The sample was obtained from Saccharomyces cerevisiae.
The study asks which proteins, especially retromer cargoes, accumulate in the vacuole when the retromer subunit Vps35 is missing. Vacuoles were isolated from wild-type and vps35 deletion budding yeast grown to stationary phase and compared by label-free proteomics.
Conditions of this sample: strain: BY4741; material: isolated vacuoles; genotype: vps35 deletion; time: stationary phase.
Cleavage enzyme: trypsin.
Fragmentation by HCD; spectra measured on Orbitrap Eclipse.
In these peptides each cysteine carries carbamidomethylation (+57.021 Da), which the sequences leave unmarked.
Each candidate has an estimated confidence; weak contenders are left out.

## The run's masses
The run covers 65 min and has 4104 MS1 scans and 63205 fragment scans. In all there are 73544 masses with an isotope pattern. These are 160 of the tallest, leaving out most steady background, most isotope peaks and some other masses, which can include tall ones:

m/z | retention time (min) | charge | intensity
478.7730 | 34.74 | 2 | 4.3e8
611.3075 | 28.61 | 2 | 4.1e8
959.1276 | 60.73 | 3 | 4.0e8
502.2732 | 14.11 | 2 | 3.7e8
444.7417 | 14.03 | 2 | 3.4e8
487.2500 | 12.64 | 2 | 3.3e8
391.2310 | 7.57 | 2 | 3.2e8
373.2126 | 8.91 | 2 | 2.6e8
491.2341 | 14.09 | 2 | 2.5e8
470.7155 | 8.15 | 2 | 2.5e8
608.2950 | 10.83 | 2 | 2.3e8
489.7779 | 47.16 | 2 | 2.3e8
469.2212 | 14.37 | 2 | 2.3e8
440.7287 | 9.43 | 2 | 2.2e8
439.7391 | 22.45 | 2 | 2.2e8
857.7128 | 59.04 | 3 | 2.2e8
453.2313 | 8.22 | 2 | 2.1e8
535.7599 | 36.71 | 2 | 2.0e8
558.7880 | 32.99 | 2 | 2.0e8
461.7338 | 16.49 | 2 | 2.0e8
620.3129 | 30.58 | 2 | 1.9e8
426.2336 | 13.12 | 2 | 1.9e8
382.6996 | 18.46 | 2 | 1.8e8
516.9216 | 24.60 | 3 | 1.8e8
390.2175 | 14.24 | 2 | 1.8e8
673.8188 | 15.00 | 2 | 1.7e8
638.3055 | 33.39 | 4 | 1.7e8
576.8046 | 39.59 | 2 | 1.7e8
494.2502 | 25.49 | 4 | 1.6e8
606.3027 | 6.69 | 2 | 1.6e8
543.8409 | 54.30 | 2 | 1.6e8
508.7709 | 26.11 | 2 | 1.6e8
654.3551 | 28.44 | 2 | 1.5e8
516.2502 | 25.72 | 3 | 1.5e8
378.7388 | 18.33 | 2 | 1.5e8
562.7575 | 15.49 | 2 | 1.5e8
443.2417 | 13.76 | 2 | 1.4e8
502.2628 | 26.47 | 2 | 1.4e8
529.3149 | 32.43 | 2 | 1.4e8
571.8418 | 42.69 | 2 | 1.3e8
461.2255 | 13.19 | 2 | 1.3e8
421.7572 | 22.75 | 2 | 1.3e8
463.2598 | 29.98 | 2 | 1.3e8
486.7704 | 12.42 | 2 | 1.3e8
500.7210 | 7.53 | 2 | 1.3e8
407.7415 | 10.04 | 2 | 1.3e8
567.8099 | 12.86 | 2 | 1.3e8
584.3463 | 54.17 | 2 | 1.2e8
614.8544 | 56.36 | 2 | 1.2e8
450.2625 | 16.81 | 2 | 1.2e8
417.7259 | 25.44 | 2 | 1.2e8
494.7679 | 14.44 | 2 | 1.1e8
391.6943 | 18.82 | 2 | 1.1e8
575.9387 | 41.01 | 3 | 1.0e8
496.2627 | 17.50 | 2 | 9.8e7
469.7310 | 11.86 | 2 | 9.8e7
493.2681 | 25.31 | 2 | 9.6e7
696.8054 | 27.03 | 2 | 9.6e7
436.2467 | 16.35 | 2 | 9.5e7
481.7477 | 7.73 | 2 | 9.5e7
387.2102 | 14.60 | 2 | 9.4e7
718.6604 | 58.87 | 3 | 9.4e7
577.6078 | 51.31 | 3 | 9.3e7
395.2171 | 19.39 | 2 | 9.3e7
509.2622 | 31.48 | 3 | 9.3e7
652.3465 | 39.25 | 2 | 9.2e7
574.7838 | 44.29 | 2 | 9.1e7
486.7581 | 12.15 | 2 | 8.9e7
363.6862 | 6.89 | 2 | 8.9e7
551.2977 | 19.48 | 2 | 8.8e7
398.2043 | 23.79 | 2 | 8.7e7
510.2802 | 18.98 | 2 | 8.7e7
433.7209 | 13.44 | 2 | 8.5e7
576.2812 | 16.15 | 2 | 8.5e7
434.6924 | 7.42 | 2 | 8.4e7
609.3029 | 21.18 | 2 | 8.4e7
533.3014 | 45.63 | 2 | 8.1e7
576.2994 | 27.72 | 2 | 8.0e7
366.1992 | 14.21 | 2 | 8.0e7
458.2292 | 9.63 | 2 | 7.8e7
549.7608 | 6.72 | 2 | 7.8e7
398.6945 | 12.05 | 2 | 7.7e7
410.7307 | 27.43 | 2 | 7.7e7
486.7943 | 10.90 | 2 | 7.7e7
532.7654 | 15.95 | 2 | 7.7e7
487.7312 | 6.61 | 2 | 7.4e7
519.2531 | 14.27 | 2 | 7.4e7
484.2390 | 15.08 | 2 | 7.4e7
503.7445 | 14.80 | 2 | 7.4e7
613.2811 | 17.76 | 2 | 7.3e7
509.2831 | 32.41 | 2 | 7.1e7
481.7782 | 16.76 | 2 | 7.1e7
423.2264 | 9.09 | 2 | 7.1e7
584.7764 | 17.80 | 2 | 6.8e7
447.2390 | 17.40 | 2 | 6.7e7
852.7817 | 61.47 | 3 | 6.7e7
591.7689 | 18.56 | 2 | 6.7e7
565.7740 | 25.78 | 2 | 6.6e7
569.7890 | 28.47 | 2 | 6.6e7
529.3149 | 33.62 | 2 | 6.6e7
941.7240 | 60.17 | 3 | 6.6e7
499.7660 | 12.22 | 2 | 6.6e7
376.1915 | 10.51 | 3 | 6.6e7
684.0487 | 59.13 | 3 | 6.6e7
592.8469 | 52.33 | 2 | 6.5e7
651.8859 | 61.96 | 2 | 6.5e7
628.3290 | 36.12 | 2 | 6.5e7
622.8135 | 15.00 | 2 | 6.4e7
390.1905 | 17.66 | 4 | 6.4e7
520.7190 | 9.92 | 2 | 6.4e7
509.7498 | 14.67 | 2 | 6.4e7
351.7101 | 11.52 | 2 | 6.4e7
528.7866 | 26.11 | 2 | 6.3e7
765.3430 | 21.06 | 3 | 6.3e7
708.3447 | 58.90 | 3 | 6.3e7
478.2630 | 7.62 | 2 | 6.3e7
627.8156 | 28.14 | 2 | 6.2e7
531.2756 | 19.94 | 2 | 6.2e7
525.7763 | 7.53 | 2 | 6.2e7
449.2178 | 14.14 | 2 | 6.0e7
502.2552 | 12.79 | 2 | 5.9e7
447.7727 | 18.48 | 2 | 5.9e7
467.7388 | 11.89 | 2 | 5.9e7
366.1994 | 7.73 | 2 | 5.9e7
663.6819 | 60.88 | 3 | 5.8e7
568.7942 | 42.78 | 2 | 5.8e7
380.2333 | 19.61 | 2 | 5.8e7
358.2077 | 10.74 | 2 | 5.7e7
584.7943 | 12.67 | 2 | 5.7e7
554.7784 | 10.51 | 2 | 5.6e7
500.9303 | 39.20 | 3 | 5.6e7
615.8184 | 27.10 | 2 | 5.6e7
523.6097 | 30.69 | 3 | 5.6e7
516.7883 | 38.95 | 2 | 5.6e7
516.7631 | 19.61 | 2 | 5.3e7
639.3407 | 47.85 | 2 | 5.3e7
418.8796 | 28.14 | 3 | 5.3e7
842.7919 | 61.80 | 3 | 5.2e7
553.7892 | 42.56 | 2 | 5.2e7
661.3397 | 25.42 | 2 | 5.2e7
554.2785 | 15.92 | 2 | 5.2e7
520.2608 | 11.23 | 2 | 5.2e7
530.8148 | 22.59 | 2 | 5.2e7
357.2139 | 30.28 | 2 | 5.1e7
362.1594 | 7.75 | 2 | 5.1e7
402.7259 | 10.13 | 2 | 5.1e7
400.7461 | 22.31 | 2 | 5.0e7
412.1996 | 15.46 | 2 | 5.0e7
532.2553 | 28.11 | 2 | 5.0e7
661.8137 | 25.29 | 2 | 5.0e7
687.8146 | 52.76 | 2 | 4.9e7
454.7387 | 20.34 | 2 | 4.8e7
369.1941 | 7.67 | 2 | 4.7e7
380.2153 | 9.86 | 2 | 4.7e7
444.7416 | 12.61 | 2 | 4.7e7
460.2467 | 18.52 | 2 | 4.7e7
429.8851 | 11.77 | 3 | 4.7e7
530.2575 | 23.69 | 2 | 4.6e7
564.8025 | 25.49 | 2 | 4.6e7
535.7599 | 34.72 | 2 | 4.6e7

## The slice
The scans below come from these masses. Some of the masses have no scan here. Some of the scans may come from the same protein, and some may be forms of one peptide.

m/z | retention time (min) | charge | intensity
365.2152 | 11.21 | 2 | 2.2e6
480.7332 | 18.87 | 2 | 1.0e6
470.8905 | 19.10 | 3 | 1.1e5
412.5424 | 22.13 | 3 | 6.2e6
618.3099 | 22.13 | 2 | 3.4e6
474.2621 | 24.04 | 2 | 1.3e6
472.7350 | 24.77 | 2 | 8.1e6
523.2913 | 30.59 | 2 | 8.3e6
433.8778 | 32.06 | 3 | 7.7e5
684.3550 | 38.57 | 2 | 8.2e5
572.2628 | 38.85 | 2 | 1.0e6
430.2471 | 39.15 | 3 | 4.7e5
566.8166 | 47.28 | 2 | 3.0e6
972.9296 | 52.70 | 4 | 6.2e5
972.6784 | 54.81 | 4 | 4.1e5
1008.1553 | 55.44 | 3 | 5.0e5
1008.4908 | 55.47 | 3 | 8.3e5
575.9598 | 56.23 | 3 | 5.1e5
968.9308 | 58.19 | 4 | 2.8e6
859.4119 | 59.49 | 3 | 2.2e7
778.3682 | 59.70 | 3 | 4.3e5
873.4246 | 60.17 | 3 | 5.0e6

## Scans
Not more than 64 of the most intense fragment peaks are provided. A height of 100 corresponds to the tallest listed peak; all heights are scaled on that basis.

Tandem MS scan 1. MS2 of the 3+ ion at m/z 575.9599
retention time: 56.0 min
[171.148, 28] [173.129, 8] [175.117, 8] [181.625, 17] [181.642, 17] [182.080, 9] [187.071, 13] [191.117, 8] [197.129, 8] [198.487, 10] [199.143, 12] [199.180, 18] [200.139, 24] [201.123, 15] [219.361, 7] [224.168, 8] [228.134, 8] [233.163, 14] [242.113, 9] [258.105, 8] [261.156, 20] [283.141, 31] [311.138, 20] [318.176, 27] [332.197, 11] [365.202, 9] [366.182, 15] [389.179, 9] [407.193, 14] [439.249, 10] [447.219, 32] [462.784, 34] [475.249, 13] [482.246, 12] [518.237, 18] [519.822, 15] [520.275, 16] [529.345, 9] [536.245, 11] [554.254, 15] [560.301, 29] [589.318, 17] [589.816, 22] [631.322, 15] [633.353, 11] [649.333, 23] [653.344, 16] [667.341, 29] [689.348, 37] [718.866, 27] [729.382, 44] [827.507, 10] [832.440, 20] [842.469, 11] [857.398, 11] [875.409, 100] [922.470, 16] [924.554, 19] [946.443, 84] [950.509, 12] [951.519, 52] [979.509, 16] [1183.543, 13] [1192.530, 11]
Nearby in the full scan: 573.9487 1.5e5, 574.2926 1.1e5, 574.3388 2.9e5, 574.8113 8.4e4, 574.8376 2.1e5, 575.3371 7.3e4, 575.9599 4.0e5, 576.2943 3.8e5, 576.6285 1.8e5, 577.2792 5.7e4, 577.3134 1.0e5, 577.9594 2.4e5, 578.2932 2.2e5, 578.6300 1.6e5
Annotation:
* 261.156 = y2+
* 318.176 = y3+
* 447.219 = y4+
* 560.301 = y5+
* 689.348 = y6+
* 875.409 = y8+
* 946.443 = y9+
* 201.123 = b2+
* 520.275 = b5+
* 667.341 = b6+
* 857.398 = y8-H2O+
* 649.333 = b6-H2O+
* 173.129 = a2+
* 258.105 = int(AGE)
* 332.197 = int(FIA)
* 366.182 = int(AFF)
* 407.193 = int(STAF)
Best candidate: ISTAFFIAGEELEGNK
Confidence in the match: near certain, 99%
Protein: Uncharacterized peptidase YFR006W (YFR006W, P43590)

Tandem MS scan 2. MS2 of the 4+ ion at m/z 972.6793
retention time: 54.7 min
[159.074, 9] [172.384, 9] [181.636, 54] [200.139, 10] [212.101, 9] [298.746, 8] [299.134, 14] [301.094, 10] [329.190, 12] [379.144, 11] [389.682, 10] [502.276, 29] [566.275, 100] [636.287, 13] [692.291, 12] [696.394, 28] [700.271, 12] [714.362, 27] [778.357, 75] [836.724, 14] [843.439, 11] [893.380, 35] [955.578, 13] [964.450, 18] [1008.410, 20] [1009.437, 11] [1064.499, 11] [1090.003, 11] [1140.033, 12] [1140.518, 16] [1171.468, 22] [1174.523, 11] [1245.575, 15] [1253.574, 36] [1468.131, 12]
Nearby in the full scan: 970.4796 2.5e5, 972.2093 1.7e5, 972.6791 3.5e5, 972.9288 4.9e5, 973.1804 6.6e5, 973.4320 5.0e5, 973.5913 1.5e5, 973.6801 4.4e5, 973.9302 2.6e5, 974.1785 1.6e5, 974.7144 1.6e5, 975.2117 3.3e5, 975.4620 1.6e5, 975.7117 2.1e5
Annotation:
* 566.275 = y4+
* 778.357 = y6+
* 389.682 = y6++
* 893.380 = y7+
* 1008.410 = y8+
* 1171.468 = y9+
* 159.074 = b2+
* 700.271 = b6+
* 1090.003 = b20++
* 1253.574 = b24++
* 1140.518 = b32+++
* 502.276 = y4-CH4SO+
* 714.362 = y6-CH4SO+
* 301.094 = b3-H2O+
* 212.101 = int(NP)
* 379.144 = int(CAF)
Best candidate: ASCAFYPHGLGHMLGLDVHDVGGNPNYDDPDPM[Oxidation]FR
Confidence in the match: very likely, 90%
Protein: Uncharacterized peptidase YFR006W (YFR006W, P43590)

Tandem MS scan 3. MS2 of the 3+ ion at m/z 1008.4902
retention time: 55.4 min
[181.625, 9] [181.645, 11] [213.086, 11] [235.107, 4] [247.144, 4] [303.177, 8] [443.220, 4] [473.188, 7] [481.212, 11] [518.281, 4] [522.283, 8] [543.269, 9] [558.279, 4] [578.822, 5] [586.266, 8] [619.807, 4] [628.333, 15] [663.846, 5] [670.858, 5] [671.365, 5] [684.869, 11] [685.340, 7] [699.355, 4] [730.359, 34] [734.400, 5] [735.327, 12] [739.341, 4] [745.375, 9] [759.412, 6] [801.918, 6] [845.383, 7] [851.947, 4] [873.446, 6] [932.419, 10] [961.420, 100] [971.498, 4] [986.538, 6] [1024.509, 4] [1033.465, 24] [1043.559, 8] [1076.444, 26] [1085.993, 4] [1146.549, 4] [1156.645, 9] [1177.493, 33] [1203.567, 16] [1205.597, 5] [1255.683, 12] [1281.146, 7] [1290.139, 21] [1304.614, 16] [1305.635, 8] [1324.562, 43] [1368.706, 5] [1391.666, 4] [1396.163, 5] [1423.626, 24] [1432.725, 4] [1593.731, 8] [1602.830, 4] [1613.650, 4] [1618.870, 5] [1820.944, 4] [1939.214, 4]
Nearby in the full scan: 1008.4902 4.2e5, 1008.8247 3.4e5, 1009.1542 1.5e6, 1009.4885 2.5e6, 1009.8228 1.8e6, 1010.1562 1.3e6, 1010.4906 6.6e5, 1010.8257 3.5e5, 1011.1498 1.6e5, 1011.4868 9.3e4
Annotation:
* 518.281 = y4+
* 730.359 = y6+
* 845.383 = y7+
* 932.419 = y8+
* 1033.465 = y9+
* 1146.549 = y10+
* 1203.567 = y11+
* 1304.614 = y12+
* 473.188 = b4+
* 586.266 = b5+
* 699.355 = b6+
* 558.279 = a5+
Best candidate: IEDDILVTKDGYENLTGITSDPDEIEK isolated at M+1
Confidence in the match: very likely, 90%
Protein: Uncharacterized peptidase YFR006W (YFR006W, P43590)

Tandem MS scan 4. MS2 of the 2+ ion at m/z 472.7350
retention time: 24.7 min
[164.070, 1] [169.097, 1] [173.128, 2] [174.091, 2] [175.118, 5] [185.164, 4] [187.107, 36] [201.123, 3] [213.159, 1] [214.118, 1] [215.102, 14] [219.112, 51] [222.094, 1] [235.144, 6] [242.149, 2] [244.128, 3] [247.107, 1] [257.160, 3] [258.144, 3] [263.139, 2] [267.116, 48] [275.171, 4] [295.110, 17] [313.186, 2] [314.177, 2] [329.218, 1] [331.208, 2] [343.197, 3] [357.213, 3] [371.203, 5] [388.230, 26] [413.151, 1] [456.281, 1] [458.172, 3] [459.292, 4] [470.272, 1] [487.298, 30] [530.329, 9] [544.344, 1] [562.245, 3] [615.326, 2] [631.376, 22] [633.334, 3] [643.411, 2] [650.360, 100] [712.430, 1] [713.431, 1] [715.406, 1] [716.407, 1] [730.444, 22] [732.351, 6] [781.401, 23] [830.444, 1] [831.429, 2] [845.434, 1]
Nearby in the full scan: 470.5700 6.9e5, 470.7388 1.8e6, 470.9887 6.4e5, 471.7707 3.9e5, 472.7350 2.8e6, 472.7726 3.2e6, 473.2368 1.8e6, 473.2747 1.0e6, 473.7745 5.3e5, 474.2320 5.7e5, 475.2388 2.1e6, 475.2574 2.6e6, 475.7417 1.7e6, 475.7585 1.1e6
Annotation:
* 175.118 = y1+
* 331.208 = y3+
* 388.230 = y4+
* 487.298 = y5+
* 650.360 = y6+
* 781.401 = y7+
* 295.110 = b2+
* 458.172 = b3+
* 257.160 = y2-NH3+
* 371.203 = y4-NH3+
* 470.272 = y5-NH3+
* 633.334 = y6-NH3+
* 267.116 = a2+
* 214.118 = int(VGG)
* 235.144 = int(YV-CO)
* 263.139 = int(YV)
* 313.186 = int(VGGV)
Best candidate: YMYVGGVR
Confidence in the match: near certain, 99%
Protein: Uncharacterized peptidase YFR006W (YFR006W, P43590)

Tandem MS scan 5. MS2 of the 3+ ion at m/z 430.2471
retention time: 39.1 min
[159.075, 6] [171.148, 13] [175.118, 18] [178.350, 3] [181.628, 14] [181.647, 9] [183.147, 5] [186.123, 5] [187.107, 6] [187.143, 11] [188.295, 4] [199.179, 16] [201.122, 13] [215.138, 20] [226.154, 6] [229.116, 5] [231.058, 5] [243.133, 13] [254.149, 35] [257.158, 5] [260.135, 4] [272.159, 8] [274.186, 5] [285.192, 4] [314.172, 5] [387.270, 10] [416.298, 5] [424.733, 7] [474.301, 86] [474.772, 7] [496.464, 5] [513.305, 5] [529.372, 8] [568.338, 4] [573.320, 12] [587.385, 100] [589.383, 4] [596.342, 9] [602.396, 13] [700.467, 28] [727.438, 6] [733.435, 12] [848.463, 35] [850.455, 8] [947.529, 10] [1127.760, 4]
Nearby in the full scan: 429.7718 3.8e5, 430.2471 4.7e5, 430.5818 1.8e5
Annotation:
* 175.118 = y1+
* 416.298 = y3+
* 602.396 = y5+
* 733.435 = y6+
* 848.463 = y7+
* 424.733 = y7++
* 947.529 = y8+
* 243.133 = b2+
* 215.138 = a2+
* 314.172 = int(VVD)
Best candidate: LEVVDMSVLKR
Confidence in the match: near certain, 99%
Protein: Uncharacterized peptidase YFR006W (YFR006W, P43590)

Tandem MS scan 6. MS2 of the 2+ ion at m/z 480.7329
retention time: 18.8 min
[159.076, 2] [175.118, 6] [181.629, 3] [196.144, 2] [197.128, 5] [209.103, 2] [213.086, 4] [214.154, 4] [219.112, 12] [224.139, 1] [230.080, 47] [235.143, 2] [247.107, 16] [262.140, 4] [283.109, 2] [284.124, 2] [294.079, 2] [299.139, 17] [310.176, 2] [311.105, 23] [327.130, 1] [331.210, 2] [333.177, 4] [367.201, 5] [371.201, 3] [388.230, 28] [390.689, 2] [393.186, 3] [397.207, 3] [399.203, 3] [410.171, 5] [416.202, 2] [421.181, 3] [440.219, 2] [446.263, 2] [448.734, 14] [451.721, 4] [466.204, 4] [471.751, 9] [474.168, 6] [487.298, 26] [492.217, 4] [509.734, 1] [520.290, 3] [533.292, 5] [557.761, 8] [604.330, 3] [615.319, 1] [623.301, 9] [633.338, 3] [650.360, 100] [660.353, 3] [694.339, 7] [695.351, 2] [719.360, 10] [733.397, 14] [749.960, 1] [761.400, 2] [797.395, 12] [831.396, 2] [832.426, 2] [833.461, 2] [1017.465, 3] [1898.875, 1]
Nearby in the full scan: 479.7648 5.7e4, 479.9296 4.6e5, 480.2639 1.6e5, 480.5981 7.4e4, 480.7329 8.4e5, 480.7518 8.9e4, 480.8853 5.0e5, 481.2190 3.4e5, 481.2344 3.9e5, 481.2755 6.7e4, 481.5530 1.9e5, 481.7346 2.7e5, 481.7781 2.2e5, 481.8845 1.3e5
Relative to scan 4, the neutral mass is about 16.00 Da heavier. Shared peaks include that scan's y1+, y3+, y4+, y5+ and y6+. Moved by the same mass: scan 4's b2+ to 311.105, b3+ to 474.168, y7+ to 797.395.
Annotation:
* 175.118 = y1+
* 331.210 = y3+
* 388.230 = y4+
* 487.298 = y5+
* 650.360 = y6+
* 797.395 = y7+
* 399.203 = y7++
* 311.105 = b2+
* 474.168 = b3+
* 371.201 = y4-NH3+
* 633.338 = y6-NH3+
* 733.397 = y7-CH4SO+
* 367.201 = y7-CH4SO++
* 390.689 = y7-NH3++
* 247.107 = b2-CH4SO+
* 410.171 = b3-CH4SO+
* 283.109 = a2+
* 448.734 = prec-CH4SO++
Best candidate: YM[Oxidation]YVGGVR
Confidence in the match: near certain, 99%
Protein: Uncharacterized peptidase YFR006W (YFR006W, P43590)

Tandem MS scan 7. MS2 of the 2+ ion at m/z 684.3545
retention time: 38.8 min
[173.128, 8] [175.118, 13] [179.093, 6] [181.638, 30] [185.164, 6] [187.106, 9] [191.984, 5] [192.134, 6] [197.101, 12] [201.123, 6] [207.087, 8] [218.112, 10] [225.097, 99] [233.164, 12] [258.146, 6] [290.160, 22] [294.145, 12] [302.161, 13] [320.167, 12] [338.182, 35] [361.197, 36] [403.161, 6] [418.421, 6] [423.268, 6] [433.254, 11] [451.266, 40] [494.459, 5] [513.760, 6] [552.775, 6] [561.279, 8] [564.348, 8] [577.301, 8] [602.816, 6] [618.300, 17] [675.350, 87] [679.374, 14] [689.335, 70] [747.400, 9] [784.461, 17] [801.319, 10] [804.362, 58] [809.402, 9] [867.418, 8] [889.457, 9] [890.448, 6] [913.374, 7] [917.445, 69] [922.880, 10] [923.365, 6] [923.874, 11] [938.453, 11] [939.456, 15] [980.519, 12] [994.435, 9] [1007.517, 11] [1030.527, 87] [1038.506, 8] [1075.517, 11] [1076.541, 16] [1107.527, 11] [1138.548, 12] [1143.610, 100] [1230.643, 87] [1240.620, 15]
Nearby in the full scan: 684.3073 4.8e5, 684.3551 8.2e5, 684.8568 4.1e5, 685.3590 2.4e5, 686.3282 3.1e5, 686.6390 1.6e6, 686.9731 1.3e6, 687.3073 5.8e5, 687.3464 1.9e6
Annotation:
* 175.118 = y1+
* 361.197 = y2+
* 561.279 = y4+
* 618.300 = y5+
* 689.335 = y6+
* 804.362 = y7+
* 917.445 = y8+
* 1030.527 = y9+
* 1143.610 = y10+
* 1230.643 = y11+
* 225.097 = b2+
* 338.182 = b3+
* 451.266 = b4+
* 564.348 = b5+
* 679.374 = b6+
* 1007.517 = b10+
* 207.087 = b2-H2O+
* 320.167 = b3-H2O+
* 433.254 = b4-H2O+
* 197.101 = a2+
* 423.268 = a4+
* 675.350 = prec-H2O++
* 173.128 = int(SI-CO)
* 201.123 = int(SI)
Best candidate: HSILIDAGAEWR
Confidence in the match: near certain, 99%
Protein: Uncharacterized peptidase YFR006W (YFR006W, P43590)

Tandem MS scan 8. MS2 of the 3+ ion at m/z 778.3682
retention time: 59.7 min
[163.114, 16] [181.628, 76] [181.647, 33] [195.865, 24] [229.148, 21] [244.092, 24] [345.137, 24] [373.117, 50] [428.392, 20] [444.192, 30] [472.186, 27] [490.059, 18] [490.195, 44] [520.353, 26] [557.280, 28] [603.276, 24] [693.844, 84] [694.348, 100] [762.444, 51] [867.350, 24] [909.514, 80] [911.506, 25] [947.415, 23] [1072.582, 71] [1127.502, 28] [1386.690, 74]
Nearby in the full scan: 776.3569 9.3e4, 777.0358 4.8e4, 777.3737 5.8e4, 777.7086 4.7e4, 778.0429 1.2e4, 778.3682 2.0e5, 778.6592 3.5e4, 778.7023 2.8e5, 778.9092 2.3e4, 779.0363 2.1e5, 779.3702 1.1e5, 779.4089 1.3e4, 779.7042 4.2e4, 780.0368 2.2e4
Annotation:
* 520.353 = y4+
* 762.444 = y6+
* 909.514 = y7+
* 1072.582 = y8+
* 1386.690 = y11+
* 693.844 = y11++
* 244.092 = b2+
* 490.195 = b4+
* 603.276 = b5+
* 947.415 = b8+
* 373.117 = b3-H2O+
* 472.186 = b4-H2O+
* 345.137 = int(TNE)
* 694.348 = y11++ isotope
Best candidate: ENM[Oxidation]VITNEPGCYFNQFLIK
Confidence in the match: very likely, 90%
Protein: Uncharacterized peptidase YFR006W (YFR006W, P43590)

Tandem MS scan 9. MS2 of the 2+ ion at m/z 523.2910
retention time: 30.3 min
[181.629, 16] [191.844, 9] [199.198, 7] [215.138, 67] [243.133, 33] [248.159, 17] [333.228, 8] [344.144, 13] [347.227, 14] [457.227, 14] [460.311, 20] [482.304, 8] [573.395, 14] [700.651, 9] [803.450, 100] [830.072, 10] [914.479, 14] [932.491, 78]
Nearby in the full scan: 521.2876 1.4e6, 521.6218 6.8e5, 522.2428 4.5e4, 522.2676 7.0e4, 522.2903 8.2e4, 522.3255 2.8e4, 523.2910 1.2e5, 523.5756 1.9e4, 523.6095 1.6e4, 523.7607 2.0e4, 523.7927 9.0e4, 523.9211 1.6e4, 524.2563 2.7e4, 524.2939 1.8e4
Annotation:
* 248.159 = y2+
* 347.227 = y3+
* 460.311 = y4+
* 573.395 = y5+
* 803.450 = y7+
* 932.491 = y8+
* 243.133 = b2+
* 914.479 = y8-H2O+
* 215.138 = a2+
* 344.144 = int(DDI)
* 457.227 = int(DDIL)
Best candidate: IEDDILVTK
Confidence in the match: near certain, 99%
Protein: Uncharacterized peptidase YFR006W (YFR006W, P43590)

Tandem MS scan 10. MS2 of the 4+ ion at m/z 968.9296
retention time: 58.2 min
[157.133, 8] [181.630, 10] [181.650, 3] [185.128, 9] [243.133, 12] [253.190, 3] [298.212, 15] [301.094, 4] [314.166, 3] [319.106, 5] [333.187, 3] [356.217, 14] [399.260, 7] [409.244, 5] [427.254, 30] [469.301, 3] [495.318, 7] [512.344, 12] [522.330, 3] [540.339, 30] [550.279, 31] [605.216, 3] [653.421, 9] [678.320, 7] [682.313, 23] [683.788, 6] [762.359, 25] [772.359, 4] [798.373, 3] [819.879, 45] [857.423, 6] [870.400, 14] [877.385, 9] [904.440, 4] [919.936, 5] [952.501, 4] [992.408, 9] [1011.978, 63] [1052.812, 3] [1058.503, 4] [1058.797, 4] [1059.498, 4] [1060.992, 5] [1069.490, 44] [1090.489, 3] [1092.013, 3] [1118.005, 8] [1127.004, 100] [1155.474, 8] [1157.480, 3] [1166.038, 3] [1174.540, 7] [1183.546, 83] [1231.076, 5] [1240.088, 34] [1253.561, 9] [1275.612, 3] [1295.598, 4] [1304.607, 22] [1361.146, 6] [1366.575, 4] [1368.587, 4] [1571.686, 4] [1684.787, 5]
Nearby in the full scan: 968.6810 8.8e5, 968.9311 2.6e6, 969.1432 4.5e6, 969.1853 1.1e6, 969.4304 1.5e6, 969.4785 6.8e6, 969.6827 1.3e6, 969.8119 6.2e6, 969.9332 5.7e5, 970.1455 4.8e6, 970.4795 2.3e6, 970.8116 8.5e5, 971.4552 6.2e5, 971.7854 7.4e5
Annotation:
* 550.279 = y4+
* 762.359 = y6+
* 877.385 = y7+
* 992.408 = y8+
* 1155.474 = y9+
* 1366.575 = y11+
* 683.788 = y11++
* 319.106 = b3+
* 1253.561 = b24++
* 301.094 = b3-H2O+
Best candidate: ASCAFYPHGLGHMLGLDVHDVGGNPNYDDPDPMFR isolated at M+1
Confidence in the match: toss-up, 60%
Protein: Uncharacterized peptidase YFR006W (YFR006W, P43590), if the peptide is right

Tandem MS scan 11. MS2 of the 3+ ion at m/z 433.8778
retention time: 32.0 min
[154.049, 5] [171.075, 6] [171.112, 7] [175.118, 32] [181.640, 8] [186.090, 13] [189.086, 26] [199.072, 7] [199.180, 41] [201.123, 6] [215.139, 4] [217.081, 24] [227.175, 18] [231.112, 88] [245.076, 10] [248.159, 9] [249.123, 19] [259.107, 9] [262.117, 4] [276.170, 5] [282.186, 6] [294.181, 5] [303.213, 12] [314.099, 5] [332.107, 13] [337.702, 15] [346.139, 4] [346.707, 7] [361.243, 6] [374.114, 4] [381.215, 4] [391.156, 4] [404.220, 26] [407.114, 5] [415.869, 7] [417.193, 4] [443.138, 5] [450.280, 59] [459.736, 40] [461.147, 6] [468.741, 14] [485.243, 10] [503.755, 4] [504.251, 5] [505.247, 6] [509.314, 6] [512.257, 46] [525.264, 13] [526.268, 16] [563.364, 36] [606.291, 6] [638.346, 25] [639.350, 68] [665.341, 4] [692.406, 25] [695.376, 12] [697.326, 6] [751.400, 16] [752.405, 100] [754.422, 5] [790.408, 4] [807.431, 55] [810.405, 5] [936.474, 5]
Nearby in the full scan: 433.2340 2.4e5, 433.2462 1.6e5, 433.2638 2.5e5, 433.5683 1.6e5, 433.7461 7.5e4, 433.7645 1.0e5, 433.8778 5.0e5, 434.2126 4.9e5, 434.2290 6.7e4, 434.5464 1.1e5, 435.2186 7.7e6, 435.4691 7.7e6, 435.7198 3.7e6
Annotation:
* 175.118 = y1+
* 303.213 = y2+
* 450.280 = y3+
* 563.364 = y4+
* 282.186 = y4++
* 692.406 = y5+
* 346.707 = y5++
* 807.431 = y6+
* 404.220 = y6++
* 936.474 = y7+
* 468.741 = y7++
* 512.257 = y8++
* 337.702 = y5-H2O++
* 790.408 = y6-NH3+
* 459.736 = y7-H2O++
* 259.107 = b2-H2O+
* 346.139 = b3-H2O+
* 249.123 = a2+
* 314.099 = int(SED-H2O)
* 332.107 = int(SED)
* 461.147 = int(SEDE)
Best candidate: EFSEDEIFKR
Confidence in the match: near certain, 99%
Protein: Uncharacterized peptidase YFR006W (YFR006W, P43590)

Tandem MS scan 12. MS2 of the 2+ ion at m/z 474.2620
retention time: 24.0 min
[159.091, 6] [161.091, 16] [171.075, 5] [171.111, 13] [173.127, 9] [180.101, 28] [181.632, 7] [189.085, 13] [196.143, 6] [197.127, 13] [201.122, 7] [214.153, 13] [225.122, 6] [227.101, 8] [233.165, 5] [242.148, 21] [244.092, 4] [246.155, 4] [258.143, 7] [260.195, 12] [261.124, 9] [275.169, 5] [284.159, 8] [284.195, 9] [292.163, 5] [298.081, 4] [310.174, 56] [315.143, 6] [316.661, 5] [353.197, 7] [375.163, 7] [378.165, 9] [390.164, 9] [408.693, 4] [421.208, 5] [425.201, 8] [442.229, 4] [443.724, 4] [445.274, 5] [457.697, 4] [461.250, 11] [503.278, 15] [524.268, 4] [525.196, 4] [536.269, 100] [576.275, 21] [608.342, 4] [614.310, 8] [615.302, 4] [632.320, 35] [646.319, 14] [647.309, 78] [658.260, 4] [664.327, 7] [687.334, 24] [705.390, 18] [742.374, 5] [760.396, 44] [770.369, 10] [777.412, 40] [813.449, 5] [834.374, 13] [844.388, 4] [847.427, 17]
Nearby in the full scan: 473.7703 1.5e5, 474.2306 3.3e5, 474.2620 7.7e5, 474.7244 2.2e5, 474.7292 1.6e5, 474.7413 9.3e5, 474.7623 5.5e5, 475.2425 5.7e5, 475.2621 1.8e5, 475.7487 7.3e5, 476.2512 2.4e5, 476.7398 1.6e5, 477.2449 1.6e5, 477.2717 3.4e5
Annotation:
* 310.174 = y2+
* 536.269 = y4+
* 664.327 = y5+
* 777.412 = y6+
* 171.111 = b2+
* 284.195 = b3+
* 292.163 = y2-H2O+
* 421.208 = y3-H2O+
* 646.319 = y5-H2O+
* 214.153 = int(LQ-CO)
* 227.101 = int(PE)
* 242.148 = int(LQ)
* 390.164 = int(PEY)
Best candidate: GILQPEYK
Confidence in the match: very likely, 95%
Protein: Uncharacterized peptidase YFR006W (YFR006W, P43590)

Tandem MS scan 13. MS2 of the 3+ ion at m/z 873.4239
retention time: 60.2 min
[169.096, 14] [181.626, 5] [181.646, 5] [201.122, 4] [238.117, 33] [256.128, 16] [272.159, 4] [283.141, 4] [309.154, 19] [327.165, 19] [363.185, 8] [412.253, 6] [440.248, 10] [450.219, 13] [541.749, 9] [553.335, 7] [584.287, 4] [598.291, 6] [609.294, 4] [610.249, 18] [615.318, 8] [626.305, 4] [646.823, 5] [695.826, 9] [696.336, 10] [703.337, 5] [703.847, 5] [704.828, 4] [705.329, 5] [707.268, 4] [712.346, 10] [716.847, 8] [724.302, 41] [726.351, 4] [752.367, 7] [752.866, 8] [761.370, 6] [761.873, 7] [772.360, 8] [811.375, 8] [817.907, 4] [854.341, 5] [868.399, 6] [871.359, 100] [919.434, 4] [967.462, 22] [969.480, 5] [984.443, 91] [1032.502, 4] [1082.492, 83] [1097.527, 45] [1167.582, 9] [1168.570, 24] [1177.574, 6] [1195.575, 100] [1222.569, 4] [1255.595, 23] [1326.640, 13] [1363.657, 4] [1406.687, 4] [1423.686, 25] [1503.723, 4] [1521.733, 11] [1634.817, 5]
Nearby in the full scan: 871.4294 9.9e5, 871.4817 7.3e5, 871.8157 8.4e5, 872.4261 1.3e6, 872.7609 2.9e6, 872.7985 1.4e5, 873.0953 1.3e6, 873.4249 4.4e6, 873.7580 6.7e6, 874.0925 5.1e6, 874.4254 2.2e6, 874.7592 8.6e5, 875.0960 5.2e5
Annotation:
* 363.185 = y3+
* 450.219 = y4+
* 610.249 = y5+
* 871.359 = y7+
* 984.443 = y8+
* 1097.527 = y9+
* 1168.570 = y10+
* 1255.595 = y11+
* 1326.640 = y12+
* 1423.686 = y13+
* 712.346 = y13++
* 811.375 = b6+
* 868.399 = b7+
* 967.462 = b8+
* 1082.492 = b9+
* 541.749 = b9++
* 1195.575 = b10+
* 598.291 = b10++
* 646.823 = b11++
* 1363.657 = b12+
* 1521.733 = b14+
* 761.370 = b14++
* 1634.817 = b15+
* 817.907 = b15++
* 707.268 = y6-NH3+
* 703.337 = y13-H2O++
* 1177.574 = b10-H2O+
* 716.847 = b13-H2O++
* 1503.723 = b14-H2O+
* 752.367 = b14-H2O++
* 283.141 = a2+
* 1167.582 = a10+
* 169.096 = int(PA)
* 201.122 = int(LS)
* 238.117 = int(PAS-H2O)
* 256.128 = int(PAS)
* 272.159 = int(SAI)
* 327.165 = int(PASA)
* 440.248 = int(PASAI)
* 553.335 = int(PASAIL)
* 752.866 = b14-H2O++ isotope
* 761.873 = b14++ isotope
Best candidate: YFYHLSGVDIPASAILFNCSTDK
Confidence in the match: near certain, 99%
Protein: Uncharacterized peptidase YFR006W (YFR006W, P43590)

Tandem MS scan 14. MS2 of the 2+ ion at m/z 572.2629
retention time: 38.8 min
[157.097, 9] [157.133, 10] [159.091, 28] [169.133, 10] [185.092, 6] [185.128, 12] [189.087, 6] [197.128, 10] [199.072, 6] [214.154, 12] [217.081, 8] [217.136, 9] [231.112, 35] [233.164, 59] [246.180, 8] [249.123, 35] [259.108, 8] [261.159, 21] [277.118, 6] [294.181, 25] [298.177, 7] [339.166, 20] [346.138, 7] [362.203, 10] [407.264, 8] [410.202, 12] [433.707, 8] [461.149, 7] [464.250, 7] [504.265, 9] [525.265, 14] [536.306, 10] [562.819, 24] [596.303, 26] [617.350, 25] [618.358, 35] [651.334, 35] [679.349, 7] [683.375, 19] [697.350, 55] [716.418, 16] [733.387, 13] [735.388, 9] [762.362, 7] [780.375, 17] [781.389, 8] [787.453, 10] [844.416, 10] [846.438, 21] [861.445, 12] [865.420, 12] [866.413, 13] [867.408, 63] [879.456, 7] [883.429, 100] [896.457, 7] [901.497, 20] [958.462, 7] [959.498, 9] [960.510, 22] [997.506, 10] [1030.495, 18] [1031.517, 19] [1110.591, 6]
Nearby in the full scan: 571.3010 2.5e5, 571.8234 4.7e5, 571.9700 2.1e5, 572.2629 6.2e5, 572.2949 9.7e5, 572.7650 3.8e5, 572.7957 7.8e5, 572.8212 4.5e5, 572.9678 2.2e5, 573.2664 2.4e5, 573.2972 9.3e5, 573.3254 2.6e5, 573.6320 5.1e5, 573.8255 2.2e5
Compared with scan 11, the neutral mass is about 156.10 Da lighter. Moved by the same mass: that scan's y3+ to 294.181 (y2+ here), y4+ to 407.264 (y3+ here), y5+ to 536.306 (y4+ here), y6+ to 651.334 (y5+ here), y7+ to 780.375 (y6+ here).
Annotation:
* 294.181 = y2+
* 407.264 = y3+
* 536.306 = y4+
* 651.334 = y5+
* 780.375 = y6+
* 867.408 = y7+
* 277.118 = b2+
* 762.362 = y6-H2O+
* 259.108 = b2-H2O+
* 346.138 = b3-H2O+
* 249.123 = a2+
Best candidate: EFSEDEIFK
Confidence in the match: near certain, 99%
Protein: Uncharacterized peptidase YFR006W (YFR006W, P43590)
Another precursor seems to contribute: IFWTAYNTK [z=2] - b2+ 261.159, y3+ 362.203, y4+ 525.265, y5+ 596.303, y6+ 697.350, y7+ 883.429, y8+ 1030.495

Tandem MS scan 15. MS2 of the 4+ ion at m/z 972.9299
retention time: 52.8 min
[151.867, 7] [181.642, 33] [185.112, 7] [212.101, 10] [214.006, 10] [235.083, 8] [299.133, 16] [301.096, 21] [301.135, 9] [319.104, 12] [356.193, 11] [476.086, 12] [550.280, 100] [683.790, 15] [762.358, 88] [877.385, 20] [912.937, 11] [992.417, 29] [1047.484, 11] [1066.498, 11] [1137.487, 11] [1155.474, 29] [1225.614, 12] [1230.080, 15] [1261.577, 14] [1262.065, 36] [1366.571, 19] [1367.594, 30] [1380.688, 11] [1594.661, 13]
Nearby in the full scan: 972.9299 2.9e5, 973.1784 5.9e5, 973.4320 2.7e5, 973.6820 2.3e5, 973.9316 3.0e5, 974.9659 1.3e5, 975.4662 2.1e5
Annotation:
* 550.280 = y4+
* 762.358 = y6+
* 877.385 = y7+
* 992.417 = y8+
* 1155.474 = y9+
* 1366.571 = y11+
* 683.790 = y11++
* 1594.661 = y14+
* 319.104 = b3+
* 1261.577 = b24++
* 301.096 = b3-H2O+
* 212.101 = int(NP)
Best candidate: ASCAFYPHGLGHM[Oxidation]LGLDVHDVGGNPNYDDPDPMFR isolated at M+1
Confidence in the match: toss-up, 60%
Protein: Uncharacterized peptidase YFR006W (YFR006W, P43590), if the peptide is right

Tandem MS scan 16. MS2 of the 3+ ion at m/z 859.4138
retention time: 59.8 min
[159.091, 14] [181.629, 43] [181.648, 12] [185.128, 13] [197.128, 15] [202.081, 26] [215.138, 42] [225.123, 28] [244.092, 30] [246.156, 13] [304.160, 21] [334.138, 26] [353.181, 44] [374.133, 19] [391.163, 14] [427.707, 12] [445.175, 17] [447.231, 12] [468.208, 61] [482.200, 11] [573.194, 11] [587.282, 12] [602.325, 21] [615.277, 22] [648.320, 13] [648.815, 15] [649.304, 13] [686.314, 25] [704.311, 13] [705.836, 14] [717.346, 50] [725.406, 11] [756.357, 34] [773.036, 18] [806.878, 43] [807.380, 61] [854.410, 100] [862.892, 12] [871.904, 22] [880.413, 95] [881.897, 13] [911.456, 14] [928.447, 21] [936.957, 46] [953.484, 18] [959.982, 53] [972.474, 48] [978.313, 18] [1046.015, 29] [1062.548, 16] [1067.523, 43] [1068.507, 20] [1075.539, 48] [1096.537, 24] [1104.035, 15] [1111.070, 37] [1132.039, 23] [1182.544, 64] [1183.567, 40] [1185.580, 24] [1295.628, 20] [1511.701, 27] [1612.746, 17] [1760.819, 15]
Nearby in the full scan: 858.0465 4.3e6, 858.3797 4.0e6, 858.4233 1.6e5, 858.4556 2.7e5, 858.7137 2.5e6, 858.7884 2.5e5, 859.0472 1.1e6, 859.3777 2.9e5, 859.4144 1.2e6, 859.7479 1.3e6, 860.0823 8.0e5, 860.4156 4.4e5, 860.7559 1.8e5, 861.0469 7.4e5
Annotation:
* 246.156 = y2+
* 602.325 = y5+
* 717.346 = y6+
* 854.410 = y7+
* 427.707 = y7++
* 953.484 = y8+
* 1067.523 = y9+
* 1182.544 = y10+
* 1295.628 = y11+
* 648.320 = y11++
* 705.836 = y12++
* 1511.701 = y13+
* 756.357 = y13++
* 1612.746 = y14+
* 806.878 = y14++
* 880.413 = y15++
* 936.957 = y16++
* 972.474 = y17++
* 1046.015 = y18++
* 871.904 = y15-NH3++
* 928.447 = y16-NH3++
* 225.123 = b2-H2O+
* 353.181 = b3-H2O+
* 468.208 = b4-H2O+
* 615.277 = b5-H2O+
* 686.314 = b6-H2O+
* 215.138 = a2+
* 185.128 = int(AI)
* 244.092 = int(QD)
* 334.138 = int(DFA)
* 391.163 = int(QDF)
* 807.380 = y14++ isotope
Best candidate: ELQDFAIFTTDLDNVHDENIAR
Confidence in the match: near certain, 99%
Protein: Uncharacterized peptidase YFR006W (YFR006W, P43590)

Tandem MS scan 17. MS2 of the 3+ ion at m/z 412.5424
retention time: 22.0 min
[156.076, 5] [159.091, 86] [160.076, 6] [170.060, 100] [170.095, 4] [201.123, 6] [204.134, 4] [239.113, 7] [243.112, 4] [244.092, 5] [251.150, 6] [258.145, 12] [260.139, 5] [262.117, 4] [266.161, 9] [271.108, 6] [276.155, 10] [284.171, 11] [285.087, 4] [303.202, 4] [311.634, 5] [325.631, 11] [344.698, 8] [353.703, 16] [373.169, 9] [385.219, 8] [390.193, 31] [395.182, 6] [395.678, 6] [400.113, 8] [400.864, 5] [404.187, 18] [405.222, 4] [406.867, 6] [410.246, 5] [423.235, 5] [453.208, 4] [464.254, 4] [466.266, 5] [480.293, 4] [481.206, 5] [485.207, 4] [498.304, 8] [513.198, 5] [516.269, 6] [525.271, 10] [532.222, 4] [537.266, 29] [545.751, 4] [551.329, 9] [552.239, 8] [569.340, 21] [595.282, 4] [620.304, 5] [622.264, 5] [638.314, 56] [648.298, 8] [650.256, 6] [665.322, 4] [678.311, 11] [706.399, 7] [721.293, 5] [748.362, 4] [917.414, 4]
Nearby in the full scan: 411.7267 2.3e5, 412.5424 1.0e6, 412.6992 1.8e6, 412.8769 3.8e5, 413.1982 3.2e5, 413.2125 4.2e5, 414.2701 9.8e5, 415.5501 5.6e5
Annotation:
* 284.171 = y2+
* 385.219 = y3+
* 498.304 = y4+
* 569.340 = y5+
* 706.399 = y6+
* 353.703 = y6++
* 410.246 = y7++
* 525.271 = y9++
* 266.161 = y2-H2O+
* 480.293 = y4-H2O+
* 551.329 = y5-H2O+
* 344.698 = y6-H2O++
* 516.269 = y9-H2O++
* 406.867 = prec-NH3+++
* 423.235 = int(HALT)
* 481.206 = int(DDLH)
* 159.091 = Imm-W
Best candidate: WDDLHALTHK
Confidence in the match: near certain, 99%
Protein: Uncharacterized peptidase YFR006W (YFR006W, P43590)

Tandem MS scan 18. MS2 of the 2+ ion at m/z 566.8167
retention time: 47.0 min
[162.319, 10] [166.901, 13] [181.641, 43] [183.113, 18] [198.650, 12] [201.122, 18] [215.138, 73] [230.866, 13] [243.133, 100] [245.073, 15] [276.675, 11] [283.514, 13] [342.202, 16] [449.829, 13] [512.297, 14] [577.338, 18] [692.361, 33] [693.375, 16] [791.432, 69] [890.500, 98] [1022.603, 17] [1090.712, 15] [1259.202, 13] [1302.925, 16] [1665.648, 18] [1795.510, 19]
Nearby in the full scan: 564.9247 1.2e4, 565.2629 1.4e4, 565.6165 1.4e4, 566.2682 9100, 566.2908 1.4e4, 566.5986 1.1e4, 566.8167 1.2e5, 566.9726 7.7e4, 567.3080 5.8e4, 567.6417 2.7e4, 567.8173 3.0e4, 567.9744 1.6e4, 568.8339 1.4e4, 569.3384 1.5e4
Compared with scan 5, this peptide measures about 156.10 Da lighter. Shared peaks include scan 5's b2+. Moved by the same mass: that scan's y6+ to 577.338 (y5+ here), y7+ to 692.361 (y6+ here), y8+ to 791.432 (y7+ here).
Annotation:
* 577.338 = y5+
* 692.361 = y6+
* 791.432 = y7+
* 890.500 = y8+
* 243.133 = b2+
* 342.202 = b3+
* 215.138 = a2+
Best candidate: LEVVDMSVLK
Confidence in the match: very likely, 90%
Protein: Uncharacterized peptidase YFR006W (YFR006W, P43590)

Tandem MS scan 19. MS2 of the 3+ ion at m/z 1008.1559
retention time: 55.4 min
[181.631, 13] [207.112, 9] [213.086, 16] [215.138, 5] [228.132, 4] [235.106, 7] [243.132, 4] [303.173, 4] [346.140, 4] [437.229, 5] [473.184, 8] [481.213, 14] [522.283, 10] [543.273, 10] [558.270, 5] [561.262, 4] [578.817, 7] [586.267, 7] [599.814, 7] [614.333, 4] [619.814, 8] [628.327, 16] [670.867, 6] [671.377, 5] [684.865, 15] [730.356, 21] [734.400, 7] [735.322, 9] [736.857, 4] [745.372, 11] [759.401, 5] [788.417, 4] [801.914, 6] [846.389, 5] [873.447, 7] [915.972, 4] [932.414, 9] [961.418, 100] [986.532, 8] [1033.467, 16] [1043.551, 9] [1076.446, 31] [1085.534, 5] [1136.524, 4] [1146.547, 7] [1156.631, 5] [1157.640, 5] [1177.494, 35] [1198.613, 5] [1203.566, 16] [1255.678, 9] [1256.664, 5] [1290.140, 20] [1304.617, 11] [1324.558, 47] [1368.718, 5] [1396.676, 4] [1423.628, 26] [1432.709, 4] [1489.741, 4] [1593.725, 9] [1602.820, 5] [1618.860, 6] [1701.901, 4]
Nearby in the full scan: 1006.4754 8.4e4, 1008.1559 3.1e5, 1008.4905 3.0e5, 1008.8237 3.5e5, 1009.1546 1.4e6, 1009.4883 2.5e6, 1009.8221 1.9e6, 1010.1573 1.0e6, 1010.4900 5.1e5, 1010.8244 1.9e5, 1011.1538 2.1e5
Annotation:
* 730.356 = y6+
* 932.414 = y8+
* 1033.467 = y9+
* 1146.547 = y10+
* 1203.566 = y11+
* 1304.617 = y12+
* 243.132 = b2+
* 473.184 = b4+
* 586.267 = b5+
* 215.138 = a2+
* 558.270 = a5+
Best candidate: IEDDILVTKDGYENLTGITSDPDEIEK
Confidence in the match: very likely, 90%
Protein: Uncharacterized peptidase YFR006W (YFR006W, P43590)
Another precursor seems to contribute: YAPDPPITHNVNIGIVFTDPESSEEAGR [z=3] - b2+ 235.106, y3+ 303.173, y5+ 561.262, y7+ 735.322, y9+ 961.418, y10+ 1076.446, y11+ 1177.494, y12+ 1324.558, y13+ 1423.628, b13+ 1432.709, b14+ 1489.741, y15+ 1593.725, b15+ 1602.820

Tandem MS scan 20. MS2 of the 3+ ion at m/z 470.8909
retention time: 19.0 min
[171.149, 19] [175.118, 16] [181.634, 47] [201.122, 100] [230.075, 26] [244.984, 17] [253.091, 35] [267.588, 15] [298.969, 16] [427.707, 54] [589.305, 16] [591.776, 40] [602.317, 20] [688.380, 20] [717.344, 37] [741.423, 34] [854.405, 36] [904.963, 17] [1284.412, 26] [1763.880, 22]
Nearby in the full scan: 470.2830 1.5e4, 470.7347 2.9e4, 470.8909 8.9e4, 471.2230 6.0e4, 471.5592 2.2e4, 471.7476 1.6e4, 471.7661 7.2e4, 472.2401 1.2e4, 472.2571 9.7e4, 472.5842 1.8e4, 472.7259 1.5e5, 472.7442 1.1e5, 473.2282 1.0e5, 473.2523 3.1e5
Against scan 16, the neutral mass is about 1165.57 Da lighter. Shared peaks include that scan's y5+, y6+, y7+ and y7++.
Annotation:
* 175.118 = y1+
* 602.317 = y5+
* 717.344 = y6+
* 854.405 = y7+
* 427.707 = y7++
* 591.776 = y10++
* 201.122 = a2+
* 230.075 = int(DN)
* 253.091 = int(HD)
Best candidate: DLDNVHDENIAR
Confidence in the match: very likely, 90%
Protein: Uncharacterized peptidase YFR006W (YFR006W, P43590)

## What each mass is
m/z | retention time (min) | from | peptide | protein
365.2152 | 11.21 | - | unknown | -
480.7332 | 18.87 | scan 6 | YM[Oxidation]YVGGVR | YFR006W
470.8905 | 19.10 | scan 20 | DLDNVHDENIAR | YFR006W
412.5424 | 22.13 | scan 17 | WDDLHALTHK | YFR006W
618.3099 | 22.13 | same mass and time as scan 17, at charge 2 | WDDLHALTHK | YFR006W
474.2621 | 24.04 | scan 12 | GILQPEYK | YFR006W
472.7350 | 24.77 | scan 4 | YMYVGGVR | YFR006W
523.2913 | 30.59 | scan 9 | IEDDILVTK | YFR006W
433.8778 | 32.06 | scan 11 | EFSEDEIFKR | YFR006W
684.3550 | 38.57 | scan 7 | HSILIDAGAEWR | YFR006W
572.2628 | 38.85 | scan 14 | EFSEDEIFK | YFR006W
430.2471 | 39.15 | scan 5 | LEVVDMSVLKR | YFR006W
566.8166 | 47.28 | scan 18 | LEVVDMSVLK | YFR006W
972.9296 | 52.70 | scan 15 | ASCAFYPHGLGHM[Oxidation]LGLDVHDVGGNPNYDDPDPMFR isolated at M+1 (uncertain) | YFR006W, if the peptide is right
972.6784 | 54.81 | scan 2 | ASCAFYPHGLGHMLGLDVHDVGGNPNYDDPDPM[Oxidation]FR | YFR006W
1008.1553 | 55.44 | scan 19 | IEDDILVTKDGYENLTGITSDPDEIEK | YFR006W
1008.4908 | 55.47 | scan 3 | IEDDILVTKDGYENLTGITSDPDEIEK isolated at M+1 | YFR006W
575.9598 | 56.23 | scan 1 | ISTAFFIAGEELEGNK | YFR006W
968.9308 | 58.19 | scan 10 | ASCAFYPHGLGHMLGLDVHDVGGNPNYDDPDPMFR isolated at M+1 (uncertain) | YFR006W, if the peptide is right
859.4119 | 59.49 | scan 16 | ELQDFAIFTTDLDNVHDENIAR | YFR006W
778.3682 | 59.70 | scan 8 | ENM[Oxidation]VITNEPGCYFNQFLIK | YFR006W
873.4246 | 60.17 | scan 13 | YFYHLSGVDIPASAILFNCSTDK | YFR006W

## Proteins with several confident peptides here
- Scans 1, 2, 3, 4, 5, 6, 7, 8, 9, 11, 12, 13, 14, 16, 17, 18, 19 and 20: 16 peptides of Uncharacterized peptidase YFR006W (YFR006W, P43590). These scans cover residues 34-41, 95-110, 123-145, 191-212, 311-322, 366-375, 390-399, 401-435, 445-463 and 473-518 of its 535 residues. Scans 10 and 15 may belong here too.